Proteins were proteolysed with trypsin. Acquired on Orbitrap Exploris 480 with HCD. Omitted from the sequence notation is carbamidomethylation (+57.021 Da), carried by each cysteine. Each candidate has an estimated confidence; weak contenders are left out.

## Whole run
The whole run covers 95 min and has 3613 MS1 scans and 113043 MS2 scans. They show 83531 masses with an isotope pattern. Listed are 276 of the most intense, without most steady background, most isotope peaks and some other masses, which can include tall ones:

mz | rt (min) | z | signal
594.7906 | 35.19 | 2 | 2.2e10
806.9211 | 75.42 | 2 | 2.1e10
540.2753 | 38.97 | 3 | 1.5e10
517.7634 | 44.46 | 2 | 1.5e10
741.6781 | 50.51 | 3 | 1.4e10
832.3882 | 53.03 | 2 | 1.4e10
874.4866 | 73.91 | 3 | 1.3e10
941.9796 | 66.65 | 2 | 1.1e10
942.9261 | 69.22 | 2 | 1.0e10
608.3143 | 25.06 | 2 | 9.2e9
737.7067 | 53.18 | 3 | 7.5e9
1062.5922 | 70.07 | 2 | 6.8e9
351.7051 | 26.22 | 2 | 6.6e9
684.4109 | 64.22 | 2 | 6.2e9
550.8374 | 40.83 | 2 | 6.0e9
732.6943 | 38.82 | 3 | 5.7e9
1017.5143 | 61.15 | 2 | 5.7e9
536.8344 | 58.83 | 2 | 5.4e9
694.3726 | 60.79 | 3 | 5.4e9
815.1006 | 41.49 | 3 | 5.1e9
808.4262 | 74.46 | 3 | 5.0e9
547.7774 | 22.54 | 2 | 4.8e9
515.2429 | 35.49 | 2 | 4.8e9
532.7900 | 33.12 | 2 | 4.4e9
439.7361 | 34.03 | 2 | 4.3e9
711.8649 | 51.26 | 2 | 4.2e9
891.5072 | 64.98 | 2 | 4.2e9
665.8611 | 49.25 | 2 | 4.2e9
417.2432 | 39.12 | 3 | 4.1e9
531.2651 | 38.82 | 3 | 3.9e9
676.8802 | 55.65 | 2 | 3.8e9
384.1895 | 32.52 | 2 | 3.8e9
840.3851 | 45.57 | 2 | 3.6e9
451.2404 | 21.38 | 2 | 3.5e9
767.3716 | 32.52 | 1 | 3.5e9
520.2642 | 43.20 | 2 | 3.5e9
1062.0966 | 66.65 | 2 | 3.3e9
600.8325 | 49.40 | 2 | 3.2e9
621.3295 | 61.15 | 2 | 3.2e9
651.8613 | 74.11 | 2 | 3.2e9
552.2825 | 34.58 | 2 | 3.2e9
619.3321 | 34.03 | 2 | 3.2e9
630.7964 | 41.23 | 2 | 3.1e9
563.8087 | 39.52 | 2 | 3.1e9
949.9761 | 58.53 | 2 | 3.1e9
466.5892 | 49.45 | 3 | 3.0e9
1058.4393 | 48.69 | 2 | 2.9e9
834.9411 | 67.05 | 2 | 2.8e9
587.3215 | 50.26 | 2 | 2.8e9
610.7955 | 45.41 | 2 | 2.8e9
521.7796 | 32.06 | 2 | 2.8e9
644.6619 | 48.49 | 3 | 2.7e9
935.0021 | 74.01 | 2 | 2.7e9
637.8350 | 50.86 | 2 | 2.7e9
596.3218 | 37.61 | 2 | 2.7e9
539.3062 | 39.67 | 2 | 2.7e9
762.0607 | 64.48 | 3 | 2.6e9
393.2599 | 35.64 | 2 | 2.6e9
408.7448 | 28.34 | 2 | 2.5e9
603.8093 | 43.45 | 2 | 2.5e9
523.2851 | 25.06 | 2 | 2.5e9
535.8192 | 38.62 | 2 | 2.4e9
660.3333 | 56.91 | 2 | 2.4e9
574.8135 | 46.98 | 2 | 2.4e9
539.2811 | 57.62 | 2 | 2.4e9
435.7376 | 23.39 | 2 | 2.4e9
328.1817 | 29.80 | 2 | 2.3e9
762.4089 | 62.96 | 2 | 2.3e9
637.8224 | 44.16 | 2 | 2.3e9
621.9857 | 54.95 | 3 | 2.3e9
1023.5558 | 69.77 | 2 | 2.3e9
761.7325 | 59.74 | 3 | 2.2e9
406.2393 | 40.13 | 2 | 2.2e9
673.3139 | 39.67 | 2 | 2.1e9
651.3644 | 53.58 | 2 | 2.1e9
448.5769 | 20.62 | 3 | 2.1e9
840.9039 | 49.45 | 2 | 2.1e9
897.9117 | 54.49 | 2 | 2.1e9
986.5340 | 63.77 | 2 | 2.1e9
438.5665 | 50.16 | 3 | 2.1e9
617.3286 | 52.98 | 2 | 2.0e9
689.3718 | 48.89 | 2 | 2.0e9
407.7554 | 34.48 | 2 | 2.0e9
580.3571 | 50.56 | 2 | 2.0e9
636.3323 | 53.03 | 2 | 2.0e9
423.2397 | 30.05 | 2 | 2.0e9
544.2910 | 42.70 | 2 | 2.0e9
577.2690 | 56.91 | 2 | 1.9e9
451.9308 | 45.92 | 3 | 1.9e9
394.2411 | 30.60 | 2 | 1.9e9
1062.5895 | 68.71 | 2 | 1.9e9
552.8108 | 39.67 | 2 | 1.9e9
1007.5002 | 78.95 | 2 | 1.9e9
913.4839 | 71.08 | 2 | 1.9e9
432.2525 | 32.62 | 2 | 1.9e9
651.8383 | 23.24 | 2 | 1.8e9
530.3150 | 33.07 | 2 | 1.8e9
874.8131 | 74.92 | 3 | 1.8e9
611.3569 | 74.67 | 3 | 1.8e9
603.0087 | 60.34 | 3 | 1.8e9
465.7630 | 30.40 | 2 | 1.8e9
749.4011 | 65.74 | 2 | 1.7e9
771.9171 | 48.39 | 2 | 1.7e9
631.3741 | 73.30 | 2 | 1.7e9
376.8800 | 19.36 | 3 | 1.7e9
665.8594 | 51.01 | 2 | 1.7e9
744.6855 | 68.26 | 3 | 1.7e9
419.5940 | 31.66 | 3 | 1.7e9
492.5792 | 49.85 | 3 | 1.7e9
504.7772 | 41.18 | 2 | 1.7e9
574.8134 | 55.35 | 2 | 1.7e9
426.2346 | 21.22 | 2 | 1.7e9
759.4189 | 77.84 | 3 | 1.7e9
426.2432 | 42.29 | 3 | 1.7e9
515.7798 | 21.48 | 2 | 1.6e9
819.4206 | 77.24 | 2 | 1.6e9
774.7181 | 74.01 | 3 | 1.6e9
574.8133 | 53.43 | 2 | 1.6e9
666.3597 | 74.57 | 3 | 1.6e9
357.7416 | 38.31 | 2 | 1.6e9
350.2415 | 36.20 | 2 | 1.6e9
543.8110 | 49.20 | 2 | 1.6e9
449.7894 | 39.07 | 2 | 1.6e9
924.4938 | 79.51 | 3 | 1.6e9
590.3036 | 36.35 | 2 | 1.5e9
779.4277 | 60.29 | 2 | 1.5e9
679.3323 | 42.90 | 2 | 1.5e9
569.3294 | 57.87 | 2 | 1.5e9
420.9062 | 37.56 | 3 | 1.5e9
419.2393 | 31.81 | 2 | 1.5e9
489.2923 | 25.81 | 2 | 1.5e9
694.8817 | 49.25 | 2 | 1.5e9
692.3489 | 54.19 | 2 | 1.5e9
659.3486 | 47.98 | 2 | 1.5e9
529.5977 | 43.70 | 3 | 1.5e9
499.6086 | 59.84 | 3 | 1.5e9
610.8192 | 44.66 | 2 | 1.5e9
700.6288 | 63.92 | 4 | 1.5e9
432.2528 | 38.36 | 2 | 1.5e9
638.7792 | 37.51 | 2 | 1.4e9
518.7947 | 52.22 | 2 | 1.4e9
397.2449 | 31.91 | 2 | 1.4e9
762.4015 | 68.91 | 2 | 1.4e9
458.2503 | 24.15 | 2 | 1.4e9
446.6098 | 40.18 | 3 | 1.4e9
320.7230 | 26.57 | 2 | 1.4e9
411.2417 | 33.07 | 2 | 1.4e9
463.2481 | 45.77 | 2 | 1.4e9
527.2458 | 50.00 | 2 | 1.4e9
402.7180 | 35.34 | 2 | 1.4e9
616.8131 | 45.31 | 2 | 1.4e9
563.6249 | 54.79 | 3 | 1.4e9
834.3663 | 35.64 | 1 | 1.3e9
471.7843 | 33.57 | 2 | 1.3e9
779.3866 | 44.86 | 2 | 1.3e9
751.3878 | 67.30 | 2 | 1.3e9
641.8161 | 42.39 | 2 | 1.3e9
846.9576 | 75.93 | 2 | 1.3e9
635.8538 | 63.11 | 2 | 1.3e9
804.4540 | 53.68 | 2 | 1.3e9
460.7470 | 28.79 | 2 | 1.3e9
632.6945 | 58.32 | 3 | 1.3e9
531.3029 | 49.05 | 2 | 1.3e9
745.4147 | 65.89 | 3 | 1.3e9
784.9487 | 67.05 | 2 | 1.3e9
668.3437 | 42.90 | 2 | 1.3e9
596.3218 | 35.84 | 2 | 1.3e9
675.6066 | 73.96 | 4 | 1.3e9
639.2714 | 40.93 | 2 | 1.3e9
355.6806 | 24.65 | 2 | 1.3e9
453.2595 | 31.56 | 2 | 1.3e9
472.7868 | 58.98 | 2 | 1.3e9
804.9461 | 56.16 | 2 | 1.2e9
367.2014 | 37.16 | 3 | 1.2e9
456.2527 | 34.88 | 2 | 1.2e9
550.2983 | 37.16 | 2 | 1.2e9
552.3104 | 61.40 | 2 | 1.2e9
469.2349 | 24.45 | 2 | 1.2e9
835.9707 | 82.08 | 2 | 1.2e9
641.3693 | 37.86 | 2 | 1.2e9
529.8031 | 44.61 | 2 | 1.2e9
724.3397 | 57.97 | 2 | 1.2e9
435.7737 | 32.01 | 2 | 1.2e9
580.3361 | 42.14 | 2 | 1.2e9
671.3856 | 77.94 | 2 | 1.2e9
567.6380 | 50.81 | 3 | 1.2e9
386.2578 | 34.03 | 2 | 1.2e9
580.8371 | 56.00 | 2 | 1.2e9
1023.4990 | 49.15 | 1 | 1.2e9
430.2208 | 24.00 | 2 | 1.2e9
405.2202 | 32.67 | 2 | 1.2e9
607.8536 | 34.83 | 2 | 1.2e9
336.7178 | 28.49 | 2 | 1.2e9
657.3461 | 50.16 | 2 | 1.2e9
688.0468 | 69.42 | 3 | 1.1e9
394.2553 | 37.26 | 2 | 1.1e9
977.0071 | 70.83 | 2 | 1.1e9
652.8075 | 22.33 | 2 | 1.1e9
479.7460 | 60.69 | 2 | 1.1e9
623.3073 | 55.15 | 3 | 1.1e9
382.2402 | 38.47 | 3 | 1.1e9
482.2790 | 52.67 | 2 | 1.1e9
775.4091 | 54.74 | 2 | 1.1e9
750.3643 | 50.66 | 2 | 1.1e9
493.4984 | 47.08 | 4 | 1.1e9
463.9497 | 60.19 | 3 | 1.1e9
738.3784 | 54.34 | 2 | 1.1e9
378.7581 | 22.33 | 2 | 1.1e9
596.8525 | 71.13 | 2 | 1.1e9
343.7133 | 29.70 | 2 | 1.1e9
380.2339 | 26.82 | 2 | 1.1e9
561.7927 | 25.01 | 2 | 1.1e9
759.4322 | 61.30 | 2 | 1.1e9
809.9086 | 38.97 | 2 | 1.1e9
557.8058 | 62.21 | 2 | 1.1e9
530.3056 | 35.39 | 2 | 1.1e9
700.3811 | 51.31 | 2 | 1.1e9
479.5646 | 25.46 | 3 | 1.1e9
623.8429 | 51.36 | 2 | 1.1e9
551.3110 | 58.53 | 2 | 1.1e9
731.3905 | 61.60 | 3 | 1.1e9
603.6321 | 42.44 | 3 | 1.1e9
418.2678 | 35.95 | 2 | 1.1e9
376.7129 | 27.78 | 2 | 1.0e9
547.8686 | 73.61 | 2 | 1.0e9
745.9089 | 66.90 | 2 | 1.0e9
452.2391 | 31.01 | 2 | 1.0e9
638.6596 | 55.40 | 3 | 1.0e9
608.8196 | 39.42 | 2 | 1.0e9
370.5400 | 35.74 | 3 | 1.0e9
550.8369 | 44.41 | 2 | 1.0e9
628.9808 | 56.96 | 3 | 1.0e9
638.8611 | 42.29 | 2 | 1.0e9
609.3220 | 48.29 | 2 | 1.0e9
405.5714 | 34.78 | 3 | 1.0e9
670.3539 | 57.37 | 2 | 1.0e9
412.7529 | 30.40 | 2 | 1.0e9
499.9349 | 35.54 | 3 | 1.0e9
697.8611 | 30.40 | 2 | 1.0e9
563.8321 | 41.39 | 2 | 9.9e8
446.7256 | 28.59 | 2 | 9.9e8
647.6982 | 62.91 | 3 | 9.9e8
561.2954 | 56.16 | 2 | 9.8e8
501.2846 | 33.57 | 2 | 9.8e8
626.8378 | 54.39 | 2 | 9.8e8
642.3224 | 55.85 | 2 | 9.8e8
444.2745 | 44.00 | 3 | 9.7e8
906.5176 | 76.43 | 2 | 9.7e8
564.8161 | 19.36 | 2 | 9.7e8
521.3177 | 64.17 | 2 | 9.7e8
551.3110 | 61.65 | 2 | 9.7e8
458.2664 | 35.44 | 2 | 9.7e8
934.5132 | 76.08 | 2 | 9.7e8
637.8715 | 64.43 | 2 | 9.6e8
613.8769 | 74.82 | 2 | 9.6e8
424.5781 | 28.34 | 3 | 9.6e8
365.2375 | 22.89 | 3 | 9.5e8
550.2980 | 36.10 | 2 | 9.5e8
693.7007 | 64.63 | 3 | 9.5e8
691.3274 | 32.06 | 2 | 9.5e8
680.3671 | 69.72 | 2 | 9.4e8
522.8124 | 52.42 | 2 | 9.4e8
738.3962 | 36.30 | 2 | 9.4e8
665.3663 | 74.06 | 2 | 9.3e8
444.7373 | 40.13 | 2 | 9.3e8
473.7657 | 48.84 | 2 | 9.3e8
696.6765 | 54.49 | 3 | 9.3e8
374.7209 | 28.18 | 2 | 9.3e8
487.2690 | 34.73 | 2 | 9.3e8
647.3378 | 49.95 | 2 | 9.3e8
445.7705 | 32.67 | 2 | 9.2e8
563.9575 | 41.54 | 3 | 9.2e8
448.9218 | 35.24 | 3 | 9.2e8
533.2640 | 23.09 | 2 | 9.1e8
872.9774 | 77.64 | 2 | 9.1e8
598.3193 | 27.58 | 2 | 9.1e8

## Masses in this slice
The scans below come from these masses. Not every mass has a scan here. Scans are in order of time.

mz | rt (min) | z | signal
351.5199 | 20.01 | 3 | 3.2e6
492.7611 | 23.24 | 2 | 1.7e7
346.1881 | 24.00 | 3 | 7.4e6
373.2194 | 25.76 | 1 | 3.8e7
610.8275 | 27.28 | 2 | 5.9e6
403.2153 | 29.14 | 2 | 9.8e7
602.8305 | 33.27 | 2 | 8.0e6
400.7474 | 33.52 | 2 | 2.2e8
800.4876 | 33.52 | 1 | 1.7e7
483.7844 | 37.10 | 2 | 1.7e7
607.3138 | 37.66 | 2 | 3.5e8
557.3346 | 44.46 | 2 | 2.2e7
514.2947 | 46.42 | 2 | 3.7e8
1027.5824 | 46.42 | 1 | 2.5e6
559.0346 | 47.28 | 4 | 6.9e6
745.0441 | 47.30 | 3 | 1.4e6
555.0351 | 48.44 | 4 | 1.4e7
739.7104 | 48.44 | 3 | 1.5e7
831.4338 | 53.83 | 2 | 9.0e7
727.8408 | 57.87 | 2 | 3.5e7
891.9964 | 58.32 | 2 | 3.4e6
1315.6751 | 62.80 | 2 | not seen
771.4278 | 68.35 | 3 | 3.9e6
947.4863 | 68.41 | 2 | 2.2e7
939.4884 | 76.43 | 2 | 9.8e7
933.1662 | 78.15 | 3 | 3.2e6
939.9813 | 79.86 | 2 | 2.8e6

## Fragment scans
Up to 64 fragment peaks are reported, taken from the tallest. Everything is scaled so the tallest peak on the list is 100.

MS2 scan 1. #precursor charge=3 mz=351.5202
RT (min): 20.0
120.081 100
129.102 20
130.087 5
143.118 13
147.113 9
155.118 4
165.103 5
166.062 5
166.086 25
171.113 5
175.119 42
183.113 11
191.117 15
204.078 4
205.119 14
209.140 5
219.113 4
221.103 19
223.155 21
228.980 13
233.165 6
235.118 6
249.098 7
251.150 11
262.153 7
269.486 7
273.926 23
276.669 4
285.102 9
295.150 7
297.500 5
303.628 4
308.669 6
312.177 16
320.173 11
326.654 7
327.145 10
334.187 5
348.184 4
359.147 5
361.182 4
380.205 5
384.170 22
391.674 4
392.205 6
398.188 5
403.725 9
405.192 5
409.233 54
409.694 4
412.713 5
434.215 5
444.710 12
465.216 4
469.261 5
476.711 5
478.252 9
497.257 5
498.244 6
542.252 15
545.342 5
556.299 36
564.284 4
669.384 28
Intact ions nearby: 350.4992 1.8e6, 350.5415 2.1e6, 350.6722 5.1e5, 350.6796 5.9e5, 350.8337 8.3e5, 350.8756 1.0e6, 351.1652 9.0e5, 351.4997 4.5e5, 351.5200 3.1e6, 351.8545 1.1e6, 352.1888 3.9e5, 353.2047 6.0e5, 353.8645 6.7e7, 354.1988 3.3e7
Explained peaks:
y1 +R	175.119
y2 +H	312.177
y3 +P	409.233
y3++	205.119
y4 +F	556.299
y5 +I	669.384
y6++ +H	403.725
y6+++	269.486
b3 +VM[+15.9949]H	384.170
b4 +I	497.257
y2-NH3	295.150
y3-NH3	392.205
b2-CH4SO	183.113
b3-CH4SO	320.173
a2	219.113
a4	469.261
internal-HI-CO	223.155
internal-PH	235.118
internal-HI	251.150
internal-M[+15.9949]H	285.102
internal-M[+15.9949]HI	398.188
imm F	120.081
Top candidate: VM[+15.9949]HIFPHR 99%

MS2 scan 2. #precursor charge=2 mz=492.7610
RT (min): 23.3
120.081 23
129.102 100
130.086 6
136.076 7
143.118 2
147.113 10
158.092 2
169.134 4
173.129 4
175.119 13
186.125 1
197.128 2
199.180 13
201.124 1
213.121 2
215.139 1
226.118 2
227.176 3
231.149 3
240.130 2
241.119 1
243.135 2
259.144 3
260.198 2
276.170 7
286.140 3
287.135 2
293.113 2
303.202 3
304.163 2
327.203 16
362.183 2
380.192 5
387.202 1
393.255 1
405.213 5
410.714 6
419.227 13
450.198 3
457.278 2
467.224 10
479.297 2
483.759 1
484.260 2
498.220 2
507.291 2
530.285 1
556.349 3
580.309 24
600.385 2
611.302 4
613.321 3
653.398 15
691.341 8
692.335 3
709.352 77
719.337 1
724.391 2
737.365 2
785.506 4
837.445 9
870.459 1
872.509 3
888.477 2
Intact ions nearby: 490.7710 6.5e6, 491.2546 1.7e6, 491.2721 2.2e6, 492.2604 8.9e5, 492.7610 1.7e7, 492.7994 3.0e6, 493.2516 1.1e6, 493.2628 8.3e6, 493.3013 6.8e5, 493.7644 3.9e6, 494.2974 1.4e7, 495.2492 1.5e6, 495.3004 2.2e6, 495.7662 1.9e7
Explained peaks:
y1 +R	175.119
y2 +E	304.163
y3 +Y	467.224
y4 +L	580.309
y5 +E	709.352
y6 +K	837.445
y6++	419.227
b2 +FK	276.170
b3 +E	405.213
y1-NH3	158.092
y2-NH3	287.135
y3-NH3	450.198
y5-H2O	691.341
y6-NH3++	410.714
b2-NH3	259.144
b3-H2O	387.202
p-H2O++	483.759
internal-EL-CO	215.139
internal-EL	243.135
internal-YE	293.113
imm F	120.081
imm Y	136.076
Top candidate: FKELYER 99%

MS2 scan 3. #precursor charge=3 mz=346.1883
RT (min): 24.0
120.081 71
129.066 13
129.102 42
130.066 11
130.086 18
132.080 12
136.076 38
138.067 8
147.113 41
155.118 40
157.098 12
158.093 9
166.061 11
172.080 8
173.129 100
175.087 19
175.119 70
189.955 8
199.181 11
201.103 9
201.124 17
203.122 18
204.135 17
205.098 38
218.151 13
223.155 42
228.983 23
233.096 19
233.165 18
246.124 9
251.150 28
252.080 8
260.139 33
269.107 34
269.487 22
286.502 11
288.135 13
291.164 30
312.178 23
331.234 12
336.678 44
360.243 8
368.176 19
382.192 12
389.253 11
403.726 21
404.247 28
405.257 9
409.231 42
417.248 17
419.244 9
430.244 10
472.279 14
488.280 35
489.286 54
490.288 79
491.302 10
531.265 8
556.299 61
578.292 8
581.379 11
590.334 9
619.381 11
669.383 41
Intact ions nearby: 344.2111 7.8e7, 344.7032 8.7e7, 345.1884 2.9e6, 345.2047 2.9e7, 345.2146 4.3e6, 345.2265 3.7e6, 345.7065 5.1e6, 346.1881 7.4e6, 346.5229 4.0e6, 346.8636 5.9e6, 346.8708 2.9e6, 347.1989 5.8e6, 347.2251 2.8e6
Relative to scan 1, this peptide measures about 16.00 Da lighter. The peaks in common include scan 1's y1, y2, y3, y4, y5, y6++ and y6+++. Moved by the same mass: that scan's b3 to 368.176.
Explained peaks:
y1 +R	175.119
y2 +H	312.178
y3 +P	409.231
y4 +F	556.299
y5 +I	669.383
y6++ +H	403.726
y6+++	269.487
b3 +VMH	368.176
y1-NH3	158.093
a2	203.122
internal-MHI	382.192
imm F	120.081
Top candidate: VMHIFPHR 99%

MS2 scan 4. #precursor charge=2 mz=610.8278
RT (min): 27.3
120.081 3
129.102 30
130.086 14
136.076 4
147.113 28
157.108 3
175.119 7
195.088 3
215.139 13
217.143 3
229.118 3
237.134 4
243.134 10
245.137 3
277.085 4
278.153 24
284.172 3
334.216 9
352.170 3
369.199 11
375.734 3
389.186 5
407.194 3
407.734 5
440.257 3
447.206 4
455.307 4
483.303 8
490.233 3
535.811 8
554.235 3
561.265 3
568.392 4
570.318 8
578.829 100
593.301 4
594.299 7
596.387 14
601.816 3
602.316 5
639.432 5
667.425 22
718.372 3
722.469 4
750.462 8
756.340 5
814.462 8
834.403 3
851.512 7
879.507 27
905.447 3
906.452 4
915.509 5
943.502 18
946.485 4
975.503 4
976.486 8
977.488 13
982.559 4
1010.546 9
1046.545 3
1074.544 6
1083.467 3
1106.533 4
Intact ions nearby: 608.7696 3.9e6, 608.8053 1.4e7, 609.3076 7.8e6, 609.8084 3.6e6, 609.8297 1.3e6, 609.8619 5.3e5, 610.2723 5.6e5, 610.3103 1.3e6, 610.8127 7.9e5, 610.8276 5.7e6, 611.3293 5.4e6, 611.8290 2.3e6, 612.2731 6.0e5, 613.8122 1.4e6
Explained peaks:
y1 +K	147.113
y2 +M	278.153
y3 +E	407.194
y4 +M[+15.9949]	554.235
b5	483.303
b6 +L	596.387
b7 +A	667.425
b7++	334.216
b8 +M[+15.9949]	814.462
b8++	407.734
b9 +E	943.502
b10 +M	1074.544
y1-H2O	129.102
y1-NH3	130.086
y3-H2O	389.186
y4-CH4SO	490.233
y10-H2O	1046.545
b8-CH4SO	750.462
b9-CH4SO	879.507
b10-CH4SO	1010.546
a5	455.307
a6	568.392
a7	639.432
a9	915.509
p-CH4SO++	578.829
p-NH3++	602.316
Top candidate: RVAGVLAM[+15.9949]EMK 99%

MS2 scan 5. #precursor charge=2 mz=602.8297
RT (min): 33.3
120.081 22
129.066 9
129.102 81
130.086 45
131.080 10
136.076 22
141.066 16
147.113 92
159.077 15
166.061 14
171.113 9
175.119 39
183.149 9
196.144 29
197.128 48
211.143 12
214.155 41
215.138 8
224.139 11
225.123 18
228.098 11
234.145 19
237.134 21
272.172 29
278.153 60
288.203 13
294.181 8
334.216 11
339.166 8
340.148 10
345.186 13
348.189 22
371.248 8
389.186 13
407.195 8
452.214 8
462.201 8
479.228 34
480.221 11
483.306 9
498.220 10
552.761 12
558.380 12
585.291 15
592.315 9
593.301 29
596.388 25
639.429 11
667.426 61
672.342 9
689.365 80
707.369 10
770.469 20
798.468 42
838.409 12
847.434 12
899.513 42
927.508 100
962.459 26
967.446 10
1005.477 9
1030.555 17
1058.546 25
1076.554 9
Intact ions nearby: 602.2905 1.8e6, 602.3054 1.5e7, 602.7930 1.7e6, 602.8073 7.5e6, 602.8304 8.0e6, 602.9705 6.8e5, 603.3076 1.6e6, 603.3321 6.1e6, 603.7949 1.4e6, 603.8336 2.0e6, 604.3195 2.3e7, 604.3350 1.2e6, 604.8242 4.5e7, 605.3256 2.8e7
Compared with scan 4, this peptide measures about 16.00 Da lighter. Recurring here: scan 4's b5, b6, b7, b7++, y1, y2 and y3. Shifted by that mass: that scan's b8 to 798.468, b9 to 927.508, b10 to 1058.546.
Explained peaks:
y1 +K	147.113
y2 +M	278.153
y3 +E	407.195
b5	483.306
b6 +L	596.388
b7 +A	667.426
b7++	334.216
b8 +M	798.468
b9 +E	927.508
b10 +M	1058.546
y1-H2O	129.102
y1-NH3	130.086
y3-H2O	389.186
a7	639.429
a8	770.469
a9	899.513
a10	1030.555
Top candidate: RVAGVLAMEMK 99%

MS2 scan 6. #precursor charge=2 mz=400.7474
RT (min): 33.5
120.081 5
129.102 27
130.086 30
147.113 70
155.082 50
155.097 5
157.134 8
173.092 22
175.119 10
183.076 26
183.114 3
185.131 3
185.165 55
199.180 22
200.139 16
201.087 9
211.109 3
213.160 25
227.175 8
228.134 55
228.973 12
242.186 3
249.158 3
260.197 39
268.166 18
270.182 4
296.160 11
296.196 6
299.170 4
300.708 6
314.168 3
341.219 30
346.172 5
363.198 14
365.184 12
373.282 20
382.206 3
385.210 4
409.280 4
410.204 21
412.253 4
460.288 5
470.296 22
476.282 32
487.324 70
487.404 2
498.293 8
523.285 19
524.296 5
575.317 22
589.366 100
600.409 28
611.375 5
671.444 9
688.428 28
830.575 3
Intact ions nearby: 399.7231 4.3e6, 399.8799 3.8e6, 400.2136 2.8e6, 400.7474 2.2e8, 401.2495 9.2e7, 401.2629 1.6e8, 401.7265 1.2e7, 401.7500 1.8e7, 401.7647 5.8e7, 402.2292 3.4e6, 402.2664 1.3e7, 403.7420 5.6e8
Explained peaks:
y1 +K	147.113
y2 +I	260.197
y3 +L	373.282
y4 +N	487.324
y5 +I	600.409
y5++	300.708
y6 +A	671.444
b2 +EA	201.087
b3 +I	314.168
y1-H2O	129.102
y1-NH3	130.086
y2-H2O	242.186
y4-NH3	470.296
b2-H2O	183.076
b3-H2O	296.160
b4-H2O	410.204
b5-H2O	523.285
a2	173.092
internal-AIN	299.170
internal-INL	341.219
internal-AINL	412.253
Top candidate: EAINLIK 99%

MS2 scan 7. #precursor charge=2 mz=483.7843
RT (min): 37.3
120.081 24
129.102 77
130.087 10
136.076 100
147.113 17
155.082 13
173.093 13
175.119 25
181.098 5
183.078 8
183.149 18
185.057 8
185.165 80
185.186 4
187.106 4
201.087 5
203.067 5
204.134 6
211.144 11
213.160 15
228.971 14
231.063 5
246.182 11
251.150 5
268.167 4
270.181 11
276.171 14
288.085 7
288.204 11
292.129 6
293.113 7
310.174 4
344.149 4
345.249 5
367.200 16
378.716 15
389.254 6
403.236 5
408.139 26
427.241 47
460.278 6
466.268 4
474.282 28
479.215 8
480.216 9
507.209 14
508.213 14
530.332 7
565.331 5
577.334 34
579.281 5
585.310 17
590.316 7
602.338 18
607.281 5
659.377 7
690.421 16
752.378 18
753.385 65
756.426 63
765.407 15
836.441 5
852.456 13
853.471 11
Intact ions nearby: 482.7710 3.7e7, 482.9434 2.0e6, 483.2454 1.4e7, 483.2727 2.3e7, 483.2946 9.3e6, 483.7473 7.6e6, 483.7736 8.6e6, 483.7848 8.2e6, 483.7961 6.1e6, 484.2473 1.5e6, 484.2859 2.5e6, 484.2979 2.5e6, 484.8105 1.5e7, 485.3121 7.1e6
Explained peaks:
y1 +R	175.119
y4 +ILE	530.332
y5 +E	659.377
y6 +P	756.426
y6++	378.716
y7 +P	853.471
y7++	427.241
b2 +IP	211.144
y7-NH3	836.441
a2	183.149
Top candidate: IPPEILER 80%

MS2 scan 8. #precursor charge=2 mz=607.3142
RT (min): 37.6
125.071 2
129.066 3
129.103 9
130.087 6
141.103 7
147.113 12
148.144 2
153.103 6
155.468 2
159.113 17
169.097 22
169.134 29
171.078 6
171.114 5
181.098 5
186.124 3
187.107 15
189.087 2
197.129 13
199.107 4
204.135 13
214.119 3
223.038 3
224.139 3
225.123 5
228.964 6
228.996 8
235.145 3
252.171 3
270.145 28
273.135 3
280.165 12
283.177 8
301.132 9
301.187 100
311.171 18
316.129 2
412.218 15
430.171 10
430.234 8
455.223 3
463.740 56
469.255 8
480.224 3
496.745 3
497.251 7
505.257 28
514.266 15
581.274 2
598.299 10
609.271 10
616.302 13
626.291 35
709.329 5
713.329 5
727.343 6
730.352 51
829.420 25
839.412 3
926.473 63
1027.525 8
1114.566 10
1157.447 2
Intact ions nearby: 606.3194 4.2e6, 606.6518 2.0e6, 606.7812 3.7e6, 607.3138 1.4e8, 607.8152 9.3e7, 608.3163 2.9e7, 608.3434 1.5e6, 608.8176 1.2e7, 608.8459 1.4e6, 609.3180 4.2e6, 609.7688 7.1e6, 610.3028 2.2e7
Explained peaks:
y1 +K	147.113
y2 +G	204.135
y3 +P	301.187
y4 +E	430.234
y5 +W	616.302
y6 +N	730.352
y7 +V	829.420
y8 +P	926.473
y8++	463.740
y9 +T	1027.525
y9++	514.266
y10 +S	1114.566
b2 +VS	187.107
y1-H2O	129.103
y1-NH3	130.087
y2-H2O	186.124
y3-H2O	283.177
y4-H2O	412.218
y6-NH3	713.329
y8-NH3++	455.223
y9-H2O++	505.257
b2-H2O	169.097
b3-H2O	270.145
a2	159.113
p-H2O++	598.299
internal-PV-CO	169.134
internal-ST-H2O	171.078
internal-TP-CO	171.114
internal-TP-H2O	181.098
internal-ST	189.087
internal-PV	197.129
internal-TP	199.107
internal-VN	214.119
internal-NW-CO	273.135
internal-NW	301.132
internal-PVN	311.171
internal-WE	316.129
internal-NWE	430.171
internal-PVNW	497.251
internal-PVNWE	626.291
Top candidate: VSTPVNWEPGK 99%

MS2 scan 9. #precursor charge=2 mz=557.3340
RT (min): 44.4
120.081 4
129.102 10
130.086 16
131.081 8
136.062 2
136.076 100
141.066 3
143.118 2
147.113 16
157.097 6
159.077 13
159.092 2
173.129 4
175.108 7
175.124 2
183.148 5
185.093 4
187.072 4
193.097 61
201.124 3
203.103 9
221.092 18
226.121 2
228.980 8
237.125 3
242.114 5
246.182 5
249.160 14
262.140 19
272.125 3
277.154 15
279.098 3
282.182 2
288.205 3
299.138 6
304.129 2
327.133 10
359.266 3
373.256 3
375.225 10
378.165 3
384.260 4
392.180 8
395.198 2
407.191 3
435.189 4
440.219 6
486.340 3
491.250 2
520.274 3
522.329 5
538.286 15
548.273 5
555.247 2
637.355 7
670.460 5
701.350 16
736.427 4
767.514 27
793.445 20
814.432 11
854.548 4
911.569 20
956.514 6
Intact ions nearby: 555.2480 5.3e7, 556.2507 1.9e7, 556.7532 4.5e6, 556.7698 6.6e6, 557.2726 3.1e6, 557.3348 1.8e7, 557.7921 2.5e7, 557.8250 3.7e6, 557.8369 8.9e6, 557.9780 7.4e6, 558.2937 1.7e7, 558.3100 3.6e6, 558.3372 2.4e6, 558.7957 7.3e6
Explained peaks:
y4	486.340
y6 +IA	670.460
y7 +P	767.514
y7++	384.260
y8 +S	854.548
y9 +G	911.569
b2 +TT	203.103
b2-H2O	185.093
b3-H2O	242.114
a2	175.108
Top candidate: TTGSPIAVIVR 90%

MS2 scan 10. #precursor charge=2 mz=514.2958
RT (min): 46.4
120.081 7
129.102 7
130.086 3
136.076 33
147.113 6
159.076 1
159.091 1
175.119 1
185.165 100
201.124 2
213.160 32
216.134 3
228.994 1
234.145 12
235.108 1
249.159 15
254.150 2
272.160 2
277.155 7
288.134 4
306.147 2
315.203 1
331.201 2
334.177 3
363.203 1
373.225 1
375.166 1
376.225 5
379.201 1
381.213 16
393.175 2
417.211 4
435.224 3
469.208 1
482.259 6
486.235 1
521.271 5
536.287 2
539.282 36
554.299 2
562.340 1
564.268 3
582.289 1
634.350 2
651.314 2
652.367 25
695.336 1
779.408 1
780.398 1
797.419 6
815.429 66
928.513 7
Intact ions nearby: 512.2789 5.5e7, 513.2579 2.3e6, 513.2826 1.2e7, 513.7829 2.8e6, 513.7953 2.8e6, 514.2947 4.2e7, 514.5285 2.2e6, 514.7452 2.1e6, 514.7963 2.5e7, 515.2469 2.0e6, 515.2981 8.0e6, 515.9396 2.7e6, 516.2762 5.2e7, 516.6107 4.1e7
Explained peaks:
y1 +K	147.113
y2 +S	234.145
y3 +F	381.213
y4 +T	482.259
y5 +G	539.282
y6 +L	652.367
y7 +Y	815.429
y8 +I	928.513
b2 +VI	213.160
b3 +Y	376.225
y1-H2O	129.102
y1-NH3	130.086
y2-H2O	216.134
y3-H2O	363.203
y5-H2O	521.271
y6-H2O	634.350
y7-H2O	797.419
a2	185.165
internal-GT	159.076
internal-FS	235.108
internal-IY-CO	249.159
internal-LGT-H2O	254.150
internal-LGT	272.160
internal-IY	277.155
internal-GTF-H2O	288.134
internal-GTF	306.147
internal-YLG	334.177
internal-GTFS	393.175
internal-YLGT	435.224
imm F	120.081
imm Y	136.076
Top candidate: VIYLGTFSK 99%

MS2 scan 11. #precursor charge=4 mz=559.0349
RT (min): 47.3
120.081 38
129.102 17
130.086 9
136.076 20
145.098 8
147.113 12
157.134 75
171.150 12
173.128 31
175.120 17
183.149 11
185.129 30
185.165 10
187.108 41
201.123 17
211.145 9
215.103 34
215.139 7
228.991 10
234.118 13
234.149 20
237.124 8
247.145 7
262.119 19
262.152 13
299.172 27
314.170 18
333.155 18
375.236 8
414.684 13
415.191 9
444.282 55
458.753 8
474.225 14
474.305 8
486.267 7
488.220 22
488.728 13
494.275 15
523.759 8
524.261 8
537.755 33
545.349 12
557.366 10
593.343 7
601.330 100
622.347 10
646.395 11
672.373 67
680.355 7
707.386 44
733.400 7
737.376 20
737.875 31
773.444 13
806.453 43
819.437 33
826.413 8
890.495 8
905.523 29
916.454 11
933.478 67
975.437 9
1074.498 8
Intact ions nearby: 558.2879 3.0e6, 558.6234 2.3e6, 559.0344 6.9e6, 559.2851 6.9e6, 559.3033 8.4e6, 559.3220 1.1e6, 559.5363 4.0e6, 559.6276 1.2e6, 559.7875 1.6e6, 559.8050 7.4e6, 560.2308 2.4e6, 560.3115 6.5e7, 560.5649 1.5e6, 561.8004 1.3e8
Explained peaks:
y1 +K	147.113
y2 +S	234.149
y4 +PI	444.282
y5 +I	557.366
y7 +TD	773.444
b7++	414.684
b8 +F	975.437
b8++	488.220
b9 +V	1074.498
b9++	537.755
y1-H2O	129.102
y1-NH3	130.086
imm F	120.081
Top candidate: M[+15.9949]KDHSNVFVIGDTTDIPISK 90%

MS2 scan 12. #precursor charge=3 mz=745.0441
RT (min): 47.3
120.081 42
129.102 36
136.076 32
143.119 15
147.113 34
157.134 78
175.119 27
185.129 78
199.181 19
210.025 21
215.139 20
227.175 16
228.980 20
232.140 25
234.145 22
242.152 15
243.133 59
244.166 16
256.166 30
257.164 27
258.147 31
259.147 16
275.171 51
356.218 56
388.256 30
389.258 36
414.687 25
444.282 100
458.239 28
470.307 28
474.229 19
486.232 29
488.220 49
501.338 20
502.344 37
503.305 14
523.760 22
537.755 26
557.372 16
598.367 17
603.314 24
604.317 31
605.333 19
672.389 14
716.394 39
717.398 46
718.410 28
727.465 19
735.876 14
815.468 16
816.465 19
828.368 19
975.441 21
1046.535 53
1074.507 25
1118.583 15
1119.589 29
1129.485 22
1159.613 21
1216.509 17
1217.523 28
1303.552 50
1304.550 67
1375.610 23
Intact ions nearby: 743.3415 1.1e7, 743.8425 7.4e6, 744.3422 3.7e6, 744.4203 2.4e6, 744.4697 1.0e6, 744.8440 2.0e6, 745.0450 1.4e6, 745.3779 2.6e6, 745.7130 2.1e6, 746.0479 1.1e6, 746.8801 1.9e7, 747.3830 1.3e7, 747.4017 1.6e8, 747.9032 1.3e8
The same neutral mass as scan 11, in a different charge state and at about the same time. Shared peaks include that scan's b8, b8++, b9, b9++, y1, y2, y4 and y5.
Explained peaks:
y1 +K	147.113
y2 +S	234.145
y4 +PI	444.282
y5 +I	557.372
y6 +D	672.389
y10	1046.535
y11 +I	1159.613
b7	828.368
b7++	414.687
b8 +F	975.441
b8++	488.220
b9 +V	1074.507
b9++	537.755
y1-H2O	129.102
imm F	120.081
Top candidate: M[+15.9949]KDHSNVFVIGDTTDIPISK 90%

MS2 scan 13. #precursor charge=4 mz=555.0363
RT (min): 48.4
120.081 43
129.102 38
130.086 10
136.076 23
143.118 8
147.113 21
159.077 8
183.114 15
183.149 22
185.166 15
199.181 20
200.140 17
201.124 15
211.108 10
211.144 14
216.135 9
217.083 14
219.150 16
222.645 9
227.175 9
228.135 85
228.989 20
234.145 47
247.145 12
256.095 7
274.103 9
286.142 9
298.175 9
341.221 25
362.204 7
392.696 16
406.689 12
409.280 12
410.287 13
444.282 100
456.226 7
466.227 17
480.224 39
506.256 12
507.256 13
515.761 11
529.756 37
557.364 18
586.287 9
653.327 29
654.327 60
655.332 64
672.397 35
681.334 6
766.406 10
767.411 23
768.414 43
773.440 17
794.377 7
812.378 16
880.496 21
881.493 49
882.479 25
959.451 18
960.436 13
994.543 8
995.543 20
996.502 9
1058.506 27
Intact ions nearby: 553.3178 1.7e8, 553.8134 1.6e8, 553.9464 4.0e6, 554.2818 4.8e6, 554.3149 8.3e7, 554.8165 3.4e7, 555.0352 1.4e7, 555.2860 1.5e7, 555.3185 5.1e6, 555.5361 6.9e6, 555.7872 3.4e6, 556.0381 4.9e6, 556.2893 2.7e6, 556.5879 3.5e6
Against scan 12, this peptide measures about 15.99 Da lighter. Shared peaks include scan 12's y1, y2, y4, y5 and y6. Moved by the same mass, divided by the ion's charge: scan 12's b7 to 812.378, b7++ to 406.689, b8 to 959.451, b8++ to 480.224, b9 to 1058.506.
Explained peaks:
y1 +K	147.113
y2 +S	234.145
y4 +PI	444.282
y4++	222.645
y5 +I	557.364
y6 +D	672.397
y7 +T	773.440
y18+++	653.327
b7	812.378
b7++	406.689
b8 +F	959.451
b8++	480.224
b9 +V	1058.506
b9++	529.756
y1-H2O	129.102
y1-NH3	130.086
y2-H2O	216.135
b7-H2O	794.377
internal-GDT	274.103
internal-IGD	286.142
internal-PIS	298.175
imm F	120.081
Top candidate: MKDHSNVFVIGDTTDIPISK 99%

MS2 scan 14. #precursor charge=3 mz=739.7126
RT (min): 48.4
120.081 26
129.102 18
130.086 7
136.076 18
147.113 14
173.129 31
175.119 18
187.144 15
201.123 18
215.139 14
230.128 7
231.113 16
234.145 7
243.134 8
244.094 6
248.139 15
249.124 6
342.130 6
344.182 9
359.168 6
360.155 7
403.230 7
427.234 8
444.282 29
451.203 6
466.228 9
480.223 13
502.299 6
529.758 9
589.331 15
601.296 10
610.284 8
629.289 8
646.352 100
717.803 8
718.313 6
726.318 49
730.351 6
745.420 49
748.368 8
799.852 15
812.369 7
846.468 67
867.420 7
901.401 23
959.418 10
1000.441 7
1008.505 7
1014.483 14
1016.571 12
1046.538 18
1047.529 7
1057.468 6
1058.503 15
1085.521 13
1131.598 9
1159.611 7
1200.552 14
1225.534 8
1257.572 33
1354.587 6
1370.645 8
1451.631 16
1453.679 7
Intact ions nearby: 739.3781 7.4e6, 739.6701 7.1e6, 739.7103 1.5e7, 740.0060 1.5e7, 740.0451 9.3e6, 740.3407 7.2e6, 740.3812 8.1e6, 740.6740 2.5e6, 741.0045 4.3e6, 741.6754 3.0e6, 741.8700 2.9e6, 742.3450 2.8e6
Same neutral mass as scan 13, in a different charge state and at about the same time. The peaks in common include that scan's b7, b8++, b9, b9++, y1, y2 and y4.
Explained peaks:
y1 +K	147.113
y2 +S	234.145
y4 +PI	444.282
y10	1046.538
y11 +I	1159.611
b7	812.369
b8++ +F	480.223
b9 +V	1058.503
b9++	529.758
y1-H2O	129.102
y1-NH3	130.086
imm F	120.081
Top candidate: MKDHSNVFVIGDTTDIPISK 90%

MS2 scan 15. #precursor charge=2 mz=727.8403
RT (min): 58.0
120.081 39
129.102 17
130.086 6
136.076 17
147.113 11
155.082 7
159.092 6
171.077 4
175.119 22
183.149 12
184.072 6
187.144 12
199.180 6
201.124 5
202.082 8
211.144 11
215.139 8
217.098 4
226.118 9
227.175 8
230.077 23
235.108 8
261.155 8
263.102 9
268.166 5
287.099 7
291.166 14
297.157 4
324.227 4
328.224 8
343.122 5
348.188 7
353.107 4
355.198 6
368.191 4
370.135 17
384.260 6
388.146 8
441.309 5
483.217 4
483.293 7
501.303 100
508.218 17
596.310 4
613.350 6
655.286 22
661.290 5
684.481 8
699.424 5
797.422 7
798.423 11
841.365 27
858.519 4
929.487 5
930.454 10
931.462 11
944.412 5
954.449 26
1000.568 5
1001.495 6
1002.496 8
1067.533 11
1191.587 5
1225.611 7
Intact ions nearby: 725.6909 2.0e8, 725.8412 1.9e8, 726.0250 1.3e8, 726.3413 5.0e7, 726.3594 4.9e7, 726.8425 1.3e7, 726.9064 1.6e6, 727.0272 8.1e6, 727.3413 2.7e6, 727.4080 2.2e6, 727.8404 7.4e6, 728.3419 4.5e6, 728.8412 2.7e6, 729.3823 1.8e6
Explained peaks:
y1 +K	147.113
y2 +N	261.155
y3 +S	348.188
y4 +C	508.218
y5 +F	655.286
y6 +W	841.365
y7 +L	954.449
y8 +I	1067.533
y10 +GT	1225.611
b2 +ND	230.077
b3 +G	287.099
b4 +T	388.146
y1-H2O	129.102
y1-NH3	130.086
b4-H2O	370.135
b5-H2O	483.217
a2	202.082
internal-TIL	328.224
imm F	120.081
imm W	159.092
Top candidate: NDGTILWFCSNK 99%

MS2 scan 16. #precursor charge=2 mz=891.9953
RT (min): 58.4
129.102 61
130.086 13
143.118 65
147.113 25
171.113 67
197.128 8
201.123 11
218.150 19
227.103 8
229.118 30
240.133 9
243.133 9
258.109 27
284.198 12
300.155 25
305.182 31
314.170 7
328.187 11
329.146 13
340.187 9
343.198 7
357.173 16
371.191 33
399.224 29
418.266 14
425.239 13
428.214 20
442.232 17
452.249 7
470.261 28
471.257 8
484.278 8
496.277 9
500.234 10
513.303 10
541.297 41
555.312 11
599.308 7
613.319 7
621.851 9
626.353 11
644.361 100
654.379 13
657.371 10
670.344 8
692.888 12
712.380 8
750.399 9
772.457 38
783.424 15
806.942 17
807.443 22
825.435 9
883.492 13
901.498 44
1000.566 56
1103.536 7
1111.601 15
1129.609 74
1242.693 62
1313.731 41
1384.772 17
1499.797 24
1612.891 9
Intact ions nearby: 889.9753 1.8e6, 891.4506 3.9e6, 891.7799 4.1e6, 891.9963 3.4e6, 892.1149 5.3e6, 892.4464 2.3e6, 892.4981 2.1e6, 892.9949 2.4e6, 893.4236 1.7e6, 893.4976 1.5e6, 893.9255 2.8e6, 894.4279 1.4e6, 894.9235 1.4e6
Explained peaks:
y1 +K	147.113
y2 +A	218.150
y3 +S	305.182
y4 +I	418.266
y6 +PE	644.361
y7 +K	772.457
y8 +E	901.498
y9 +V	1000.566
y10 +E	1129.609
y11 +L	1242.693
y11++	621.851
y12 +A	1313.731
y12++	657.371
y13 +A	1384.772
y13++	692.888
y14 +D	1499.797
y14++	750.399
y15 +L	1612.891
y15++	806.942
b2 +AV	171.113
b3 +L	284.198
b4 +D	399.224
b5 +A	470.261
b6 +A	541.297
b7 +L	654.379
b8 +E	783.424
y1-H2O	129.102
y1-NH3	130.086
y2-NH3	201.123
y6-H2O	626.353
y10-H2O	1111.601
b5-H2O	452.249
a2	143.118
a6	513.303
internal-PE	227.103
internal-LD	229.118
internal-LE	243.133
internal-DAA	258.109
internal-LDA	300.155
internal-ALE	314.170
internal-VLD	328.187
internal-PEI	340.187
internal-LDAA	371.191
y15++ 13C	807.443
Top candidate: AVLDAALEVEKPEISAK 99%

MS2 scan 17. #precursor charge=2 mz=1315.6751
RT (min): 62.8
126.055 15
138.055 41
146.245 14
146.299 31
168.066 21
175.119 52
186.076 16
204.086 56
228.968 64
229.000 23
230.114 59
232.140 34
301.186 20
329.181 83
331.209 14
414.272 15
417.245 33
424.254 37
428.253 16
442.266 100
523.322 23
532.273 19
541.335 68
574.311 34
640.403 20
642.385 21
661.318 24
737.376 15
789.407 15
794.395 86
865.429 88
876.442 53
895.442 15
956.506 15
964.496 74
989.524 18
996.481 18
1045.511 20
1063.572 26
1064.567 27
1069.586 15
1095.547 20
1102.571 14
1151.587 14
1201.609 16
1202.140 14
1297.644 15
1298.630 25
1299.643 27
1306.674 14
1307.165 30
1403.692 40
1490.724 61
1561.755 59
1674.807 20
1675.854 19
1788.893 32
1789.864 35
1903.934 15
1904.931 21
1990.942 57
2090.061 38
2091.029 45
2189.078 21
Explained peaks:
y1 +R	175.119
y3 +LE	417.245
y4 +D	532.273
y5 +E	661.318
y6 +K	789.407
y7 +S	876.442
y8 +I	989.524
y12	1403.692
y21++	1151.587
b3 +SAA	230.114
b4 +V	329.181
b5 +V	428.253
a4	301.186
p-H2O++	1306.674
p-NH3++	1307.165
Top candidate: SAAVVVVSDNLATGGNWISKEDLER 90%

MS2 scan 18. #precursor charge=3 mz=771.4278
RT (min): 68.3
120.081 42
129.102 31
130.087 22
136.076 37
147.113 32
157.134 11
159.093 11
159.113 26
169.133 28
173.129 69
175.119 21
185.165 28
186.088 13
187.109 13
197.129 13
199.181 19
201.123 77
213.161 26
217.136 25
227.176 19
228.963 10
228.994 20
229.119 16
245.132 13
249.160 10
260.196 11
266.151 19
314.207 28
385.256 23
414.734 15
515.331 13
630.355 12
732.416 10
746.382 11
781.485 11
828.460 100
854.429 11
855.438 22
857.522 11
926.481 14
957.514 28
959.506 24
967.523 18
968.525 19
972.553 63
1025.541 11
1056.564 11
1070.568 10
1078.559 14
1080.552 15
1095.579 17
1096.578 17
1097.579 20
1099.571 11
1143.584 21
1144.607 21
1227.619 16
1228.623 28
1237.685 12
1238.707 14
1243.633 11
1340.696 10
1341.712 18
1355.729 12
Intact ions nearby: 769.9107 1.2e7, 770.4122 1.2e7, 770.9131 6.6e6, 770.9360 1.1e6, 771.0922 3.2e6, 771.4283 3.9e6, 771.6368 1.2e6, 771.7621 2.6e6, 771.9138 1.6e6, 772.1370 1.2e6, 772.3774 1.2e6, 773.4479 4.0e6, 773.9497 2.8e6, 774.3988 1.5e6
Explained peaks:
y1 +R	175.119
y4 +IIN	515.331
y5 +D	630.355
y7 +PT	828.460
y7++	414.734
y9 +VE	1056.564
b2 +II	227.176
b7	857.522
b8 +D	972.553
b11-H2O	1237.685
a2	199.181
a3	314.207
imm F	120.081
Top candidate: IIDRFVIDPVSVEPTDIINR selected as M+1 99%

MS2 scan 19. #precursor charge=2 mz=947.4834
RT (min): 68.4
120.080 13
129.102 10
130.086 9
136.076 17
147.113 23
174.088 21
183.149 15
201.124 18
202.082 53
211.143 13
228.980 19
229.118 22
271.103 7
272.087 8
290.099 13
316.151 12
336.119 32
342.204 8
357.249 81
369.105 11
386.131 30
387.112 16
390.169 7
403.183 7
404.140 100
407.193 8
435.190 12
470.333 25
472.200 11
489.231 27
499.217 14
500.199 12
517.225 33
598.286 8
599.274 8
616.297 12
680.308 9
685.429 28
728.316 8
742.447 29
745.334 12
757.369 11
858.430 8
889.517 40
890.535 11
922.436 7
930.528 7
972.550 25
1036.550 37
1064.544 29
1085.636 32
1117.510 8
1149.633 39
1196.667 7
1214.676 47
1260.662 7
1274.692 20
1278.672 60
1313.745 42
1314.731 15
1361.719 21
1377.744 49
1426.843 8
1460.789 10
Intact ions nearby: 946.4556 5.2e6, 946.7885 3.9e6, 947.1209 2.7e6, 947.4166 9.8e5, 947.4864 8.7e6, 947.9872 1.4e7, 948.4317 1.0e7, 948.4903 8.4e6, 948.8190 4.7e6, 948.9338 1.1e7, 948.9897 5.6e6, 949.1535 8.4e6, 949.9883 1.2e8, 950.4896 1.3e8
Explained peaks:
y1 +K	147.113
y3 +PI	357.249
y4 +L	470.333
y6 +SQ	685.429
y7 +G	742.447
y8 +F	889.517
y9 +M[+15.9949]	1036.550
y10 +L	1149.633
y11 +E	1278.672
y12 +V	1377.744
b2 +NS	202.082
b4 +SD	404.140
b5 +I	517.225
b6 +V	616.297
b7 +E	745.334
y1-H2O	129.102
y1-NH3	130.086
y9-CH4SO	972.550
y10-CH4SO	1085.636
y11-CH4SO	1214.676
y11-H2O	1260.662
y12-CH4SO	1313.745
b3-H2O	271.103
b3-NH3	272.087
b4-H2O	386.131
b4-NH3	387.112
b5-H2O	499.217
b5-NH3	500.199
b6-H2O	598.286
b7-NH3	728.316
a2	174.088
a5	489.231
internal-LP-CO	183.149
internal-DI-CO	201.124
internal-LP	211.143
internal-DI	229.118
internal-SSD	290.099
internal-SDI	316.151
internal-IVE	342.204
internal-ELM[+15.9949]	390.169
internal-SSDI	403.183
imm F	120.080
Top candidate: NSSDIVELM[+15.9949]FGSQLPIK 99%

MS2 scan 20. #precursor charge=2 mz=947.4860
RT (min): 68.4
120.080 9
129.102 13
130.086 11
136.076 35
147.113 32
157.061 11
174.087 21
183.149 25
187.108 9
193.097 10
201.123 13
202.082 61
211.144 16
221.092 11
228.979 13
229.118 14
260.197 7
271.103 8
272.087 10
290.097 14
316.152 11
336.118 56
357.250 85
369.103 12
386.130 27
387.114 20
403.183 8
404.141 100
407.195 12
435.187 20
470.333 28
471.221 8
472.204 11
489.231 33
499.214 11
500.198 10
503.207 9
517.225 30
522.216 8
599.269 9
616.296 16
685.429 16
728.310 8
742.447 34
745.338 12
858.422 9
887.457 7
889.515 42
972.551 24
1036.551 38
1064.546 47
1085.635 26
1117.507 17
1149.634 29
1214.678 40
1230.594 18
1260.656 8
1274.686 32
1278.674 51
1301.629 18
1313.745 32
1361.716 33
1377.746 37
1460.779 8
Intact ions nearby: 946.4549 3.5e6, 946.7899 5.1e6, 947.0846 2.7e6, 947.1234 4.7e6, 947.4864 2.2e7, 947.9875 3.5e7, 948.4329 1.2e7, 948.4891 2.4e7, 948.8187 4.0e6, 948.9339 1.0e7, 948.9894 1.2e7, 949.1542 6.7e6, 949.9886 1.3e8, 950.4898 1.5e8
Same precursor as scan 19 and at about the same time. Shared peaks include that scan's y4, y6, y7, y8, y9, y10, y11 and y12.
Explained peaks:
y1 +K	147.113
y2 +I	260.197
y3 +P	357.250
y4 +L	470.333
y6 +SQ	685.429
y7 +G	742.447
y8 +F	889.515
y9 +M[+15.9949]	1036.551
y10 +L	1149.634
y11 +E	1278.674
y12 +V	1377.746
b2 +NS	202.082
b4 +SD	404.141
b5 +I	517.225
b6 +V	616.296
b7 +E	745.338
b8 +L	858.422
y1-H2O	129.102
y1-NH3	130.086
y9-CH4SO	972.551
y10-CH4SO	1085.635
y11-CH4SO	1214.678
y11-H2O	1260.656
y12-CH4SO	1313.745
b3-H2O	271.103
b3-NH3	272.087
b4-H2O	386.130
b4-NH3	387.114
b5-H2O	499.214
b5-NH3	500.198
b6-NH3	599.269
b7-NH3	728.310
a2	174.087
a5	489.231
internal-LP-CO	183.149
internal-DI-CO	201.123
internal-LP	211.144
internal-DI	229.118
internal-SSD	290.097
internal-SDI	316.152
internal-SSDI	403.183
imm F	120.080
Top candidate: NSSDIVELM[+15.9949]FGSQLPIK 99%

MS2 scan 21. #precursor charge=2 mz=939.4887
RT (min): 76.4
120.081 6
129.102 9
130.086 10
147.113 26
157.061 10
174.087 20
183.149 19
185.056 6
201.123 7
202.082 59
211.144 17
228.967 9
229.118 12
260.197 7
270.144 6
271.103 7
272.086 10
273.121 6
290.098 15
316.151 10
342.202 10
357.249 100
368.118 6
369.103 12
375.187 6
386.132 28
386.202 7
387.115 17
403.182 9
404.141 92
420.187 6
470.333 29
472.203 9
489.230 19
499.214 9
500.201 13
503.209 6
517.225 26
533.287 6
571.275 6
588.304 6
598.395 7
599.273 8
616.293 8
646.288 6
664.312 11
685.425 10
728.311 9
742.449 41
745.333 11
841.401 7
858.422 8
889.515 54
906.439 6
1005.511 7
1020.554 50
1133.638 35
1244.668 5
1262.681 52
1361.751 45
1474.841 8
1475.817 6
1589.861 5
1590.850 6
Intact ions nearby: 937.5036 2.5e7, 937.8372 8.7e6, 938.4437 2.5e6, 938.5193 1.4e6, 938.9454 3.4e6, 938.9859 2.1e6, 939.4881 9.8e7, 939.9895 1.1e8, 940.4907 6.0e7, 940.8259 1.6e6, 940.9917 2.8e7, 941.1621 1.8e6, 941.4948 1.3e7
Compared with scan 19, the neutral mass is about 15.99 Da lighter. Shared peaks include that scan's b6, b7, y1, y3, y4, y6, y7 and y8. Moved by the same mass: scan 19's y9 to 1020.554, y10 to 1133.638, y11 to 1262.681, y12 to 1361.751.
Explained peaks:
y1 +K	147.113
y2 +I	260.197
y3 +P	357.249
y4 +L	470.333
y5 +Q	598.395
y6 +S	685.425
y7 +G	742.449
y8 +F	889.515
y9 +M	1020.554
y10 +L	1133.638
y11 +E	1262.681
y12 +V	1361.751
y13 +I	1474.841
y14 +D	1589.861
b2 +NS	202.082
b4 +SD	404.141
b5 +I	517.225
b6 +V	616.293
b7 +E	745.333
b8 +L	858.422
y1-H2O	129.102
y1-NH3	130.086
y11-H2O	1244.668
b2-NH3	185.056
b3-H2O	271.103
b3-NH3	272.086
b4-H2O	386.132
b4-NH3	387.115
b5-H2O	499.214
b5-NH3	500.201
b6-NH3	599.273
b7-NH3	728.311
b8-NH3	841.401
a2	174.087
a5	489.230
internal-LP-CO	183.149
internal-DI-CO	201.123
internal-LP	211.144
internal-DI	229.118
internal-GSQ	273.121
internal-SSD	290.098
internal-SDI	316.151
internal-IVE	342.202
internal-GSQL	386.202
internal-SSDI	403.182
internal-FGSQ	420.187
imm F	120.081
y14 13C	1590.850
Top candidate: NSSDIVELMFGSQLPIK 99%

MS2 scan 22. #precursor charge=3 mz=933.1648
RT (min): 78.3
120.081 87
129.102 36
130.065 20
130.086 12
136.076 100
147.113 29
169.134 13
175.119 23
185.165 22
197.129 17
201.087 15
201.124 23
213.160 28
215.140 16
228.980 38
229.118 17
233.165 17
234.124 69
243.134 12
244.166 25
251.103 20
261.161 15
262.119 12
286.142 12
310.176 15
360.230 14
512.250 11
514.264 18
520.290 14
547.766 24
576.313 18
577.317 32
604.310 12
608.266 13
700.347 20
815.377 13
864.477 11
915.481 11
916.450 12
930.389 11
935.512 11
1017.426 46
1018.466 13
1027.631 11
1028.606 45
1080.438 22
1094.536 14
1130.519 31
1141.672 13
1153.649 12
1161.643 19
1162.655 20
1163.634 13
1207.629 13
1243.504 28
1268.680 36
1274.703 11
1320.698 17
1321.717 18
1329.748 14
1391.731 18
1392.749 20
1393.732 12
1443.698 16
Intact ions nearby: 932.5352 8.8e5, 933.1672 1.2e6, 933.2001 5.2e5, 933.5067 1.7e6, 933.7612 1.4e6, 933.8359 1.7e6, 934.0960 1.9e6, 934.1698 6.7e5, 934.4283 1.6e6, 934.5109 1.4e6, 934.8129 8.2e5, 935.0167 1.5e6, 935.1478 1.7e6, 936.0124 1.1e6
Explained peaks:
y1 +K	147.113
y10	1028.606
y11 +I	1141.672
y13 +ST	1329.748
y22++	1162.655
y24++ +PD	1268.680
b2 +NF	262.119
y1-H2O	129.102
y1-NH3	130.086
y22-H2O++	1153.649
a2	234.124
imm F	120.081
Top candidate: NFPDFRPPSPEALSTIGADLIELGLK 60%

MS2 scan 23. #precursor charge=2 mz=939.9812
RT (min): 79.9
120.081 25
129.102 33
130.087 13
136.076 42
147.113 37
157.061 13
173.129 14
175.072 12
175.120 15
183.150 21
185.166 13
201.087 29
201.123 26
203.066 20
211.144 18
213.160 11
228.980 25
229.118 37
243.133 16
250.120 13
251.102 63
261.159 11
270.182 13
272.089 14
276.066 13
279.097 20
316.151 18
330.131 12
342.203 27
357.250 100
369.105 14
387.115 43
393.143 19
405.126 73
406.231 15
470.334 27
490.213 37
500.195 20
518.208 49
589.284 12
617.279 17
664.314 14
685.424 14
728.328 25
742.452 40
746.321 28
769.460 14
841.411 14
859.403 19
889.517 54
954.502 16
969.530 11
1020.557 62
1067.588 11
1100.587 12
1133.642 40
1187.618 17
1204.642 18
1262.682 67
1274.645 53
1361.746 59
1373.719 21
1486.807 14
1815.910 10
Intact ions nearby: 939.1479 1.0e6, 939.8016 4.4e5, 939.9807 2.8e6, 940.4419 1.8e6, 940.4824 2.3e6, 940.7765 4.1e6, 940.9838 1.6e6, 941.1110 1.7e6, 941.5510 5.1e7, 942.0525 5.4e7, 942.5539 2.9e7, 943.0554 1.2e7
Relative to scan 21, this peptide measures about 0.98 Da heavier. Recurring here: that scan's y4, y6, y7, y8, y9, y10, y11 and y12. Moved by the same mass: scan 21's b2 to 203.066, b4 to 405.126, b5 to 518.208, b6 to 617.279, b7 to 746.321.
Explained peaks:
y1 +K	147.113
y3 +PI	357.250
y4 +L	470.334
y6 +SQ	685.424
y7 +G	742.452
y8 +F	889.517
y9 +M	1020.557
y10 +L	1133.642
y11 +E	1262.682
y12 +V	1361.746
b2 +N[+0.9840]S	203.066
b4 +SD	405.126
b5 +I	518.208
b6 +V	617.279
b7 +E	746.321
b8 +L	859.403
y1-H2O	129.102
y1-NH3	130.087
b3-H2O	272.089
b4-H2O	387.115
b5-H2O	500.195
a2	175.072
a5	490.213
a6	589.284
internal-LP-CO	183.150
internal-IV-CO	185.166
internal-DI-CO	201.123
internal-LP	211.144
internal-IV	213.160
internal-DI	229.118
internal-EL	243.133
internal-SDI	316.151
internal-IVE	342.203
imm F	120.081
Top candidate: N[+0.9840]SSDIVELMFGSQLPIK 99%

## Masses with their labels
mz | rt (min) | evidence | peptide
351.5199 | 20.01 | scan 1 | VM[+15.9949]HIFPHR
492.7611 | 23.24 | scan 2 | FKELYER
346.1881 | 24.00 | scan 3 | VMHIFPHR
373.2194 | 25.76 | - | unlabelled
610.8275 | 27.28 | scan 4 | RVAGVLAM[+15.9949]EMK
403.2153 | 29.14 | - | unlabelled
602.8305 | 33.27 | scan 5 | RVAGVLAMEMK
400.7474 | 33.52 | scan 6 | EAINLIK
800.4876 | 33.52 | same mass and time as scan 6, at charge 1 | EAINLIK
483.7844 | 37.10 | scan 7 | IPPEILER (uncertain)
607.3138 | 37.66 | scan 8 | VSTPVNWEPGK
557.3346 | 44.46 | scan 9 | TTGSPIAVIVR
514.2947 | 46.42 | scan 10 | VIYLGTFSK
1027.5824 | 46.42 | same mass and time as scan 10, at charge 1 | VIYLGTFSK
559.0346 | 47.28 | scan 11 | M[+15.9949]KDHSNVFVIGDTTDIPISK
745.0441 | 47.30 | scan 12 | M[+15.9949]KDHSNVFVIGDTTDIPISK
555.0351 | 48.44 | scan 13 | MKDHSNVFVIGDTTDIPISK
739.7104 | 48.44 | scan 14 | MKDHSNVFVIGDTTDIPISK
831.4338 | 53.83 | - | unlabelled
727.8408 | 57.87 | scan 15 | NDGTILWFCSNK
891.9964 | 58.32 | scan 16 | AVLDAALEVEKPEISAK
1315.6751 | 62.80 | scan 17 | SAAVVVVSDNLATGGNWISKEDLER
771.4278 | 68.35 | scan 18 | IIDRFVIDPVSVEPTDIINR selected as M+1
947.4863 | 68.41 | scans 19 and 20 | NSSDIVELM[+15.9949]FGSQLPIK
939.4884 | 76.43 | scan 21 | NSSDIVELMFGSQLPIK
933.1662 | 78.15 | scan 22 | NFPDFRPPSPEALSTIGADLIELGLK (uncertain)
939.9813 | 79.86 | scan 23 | N[+0.9840]SSDIVELMFGSQLPIK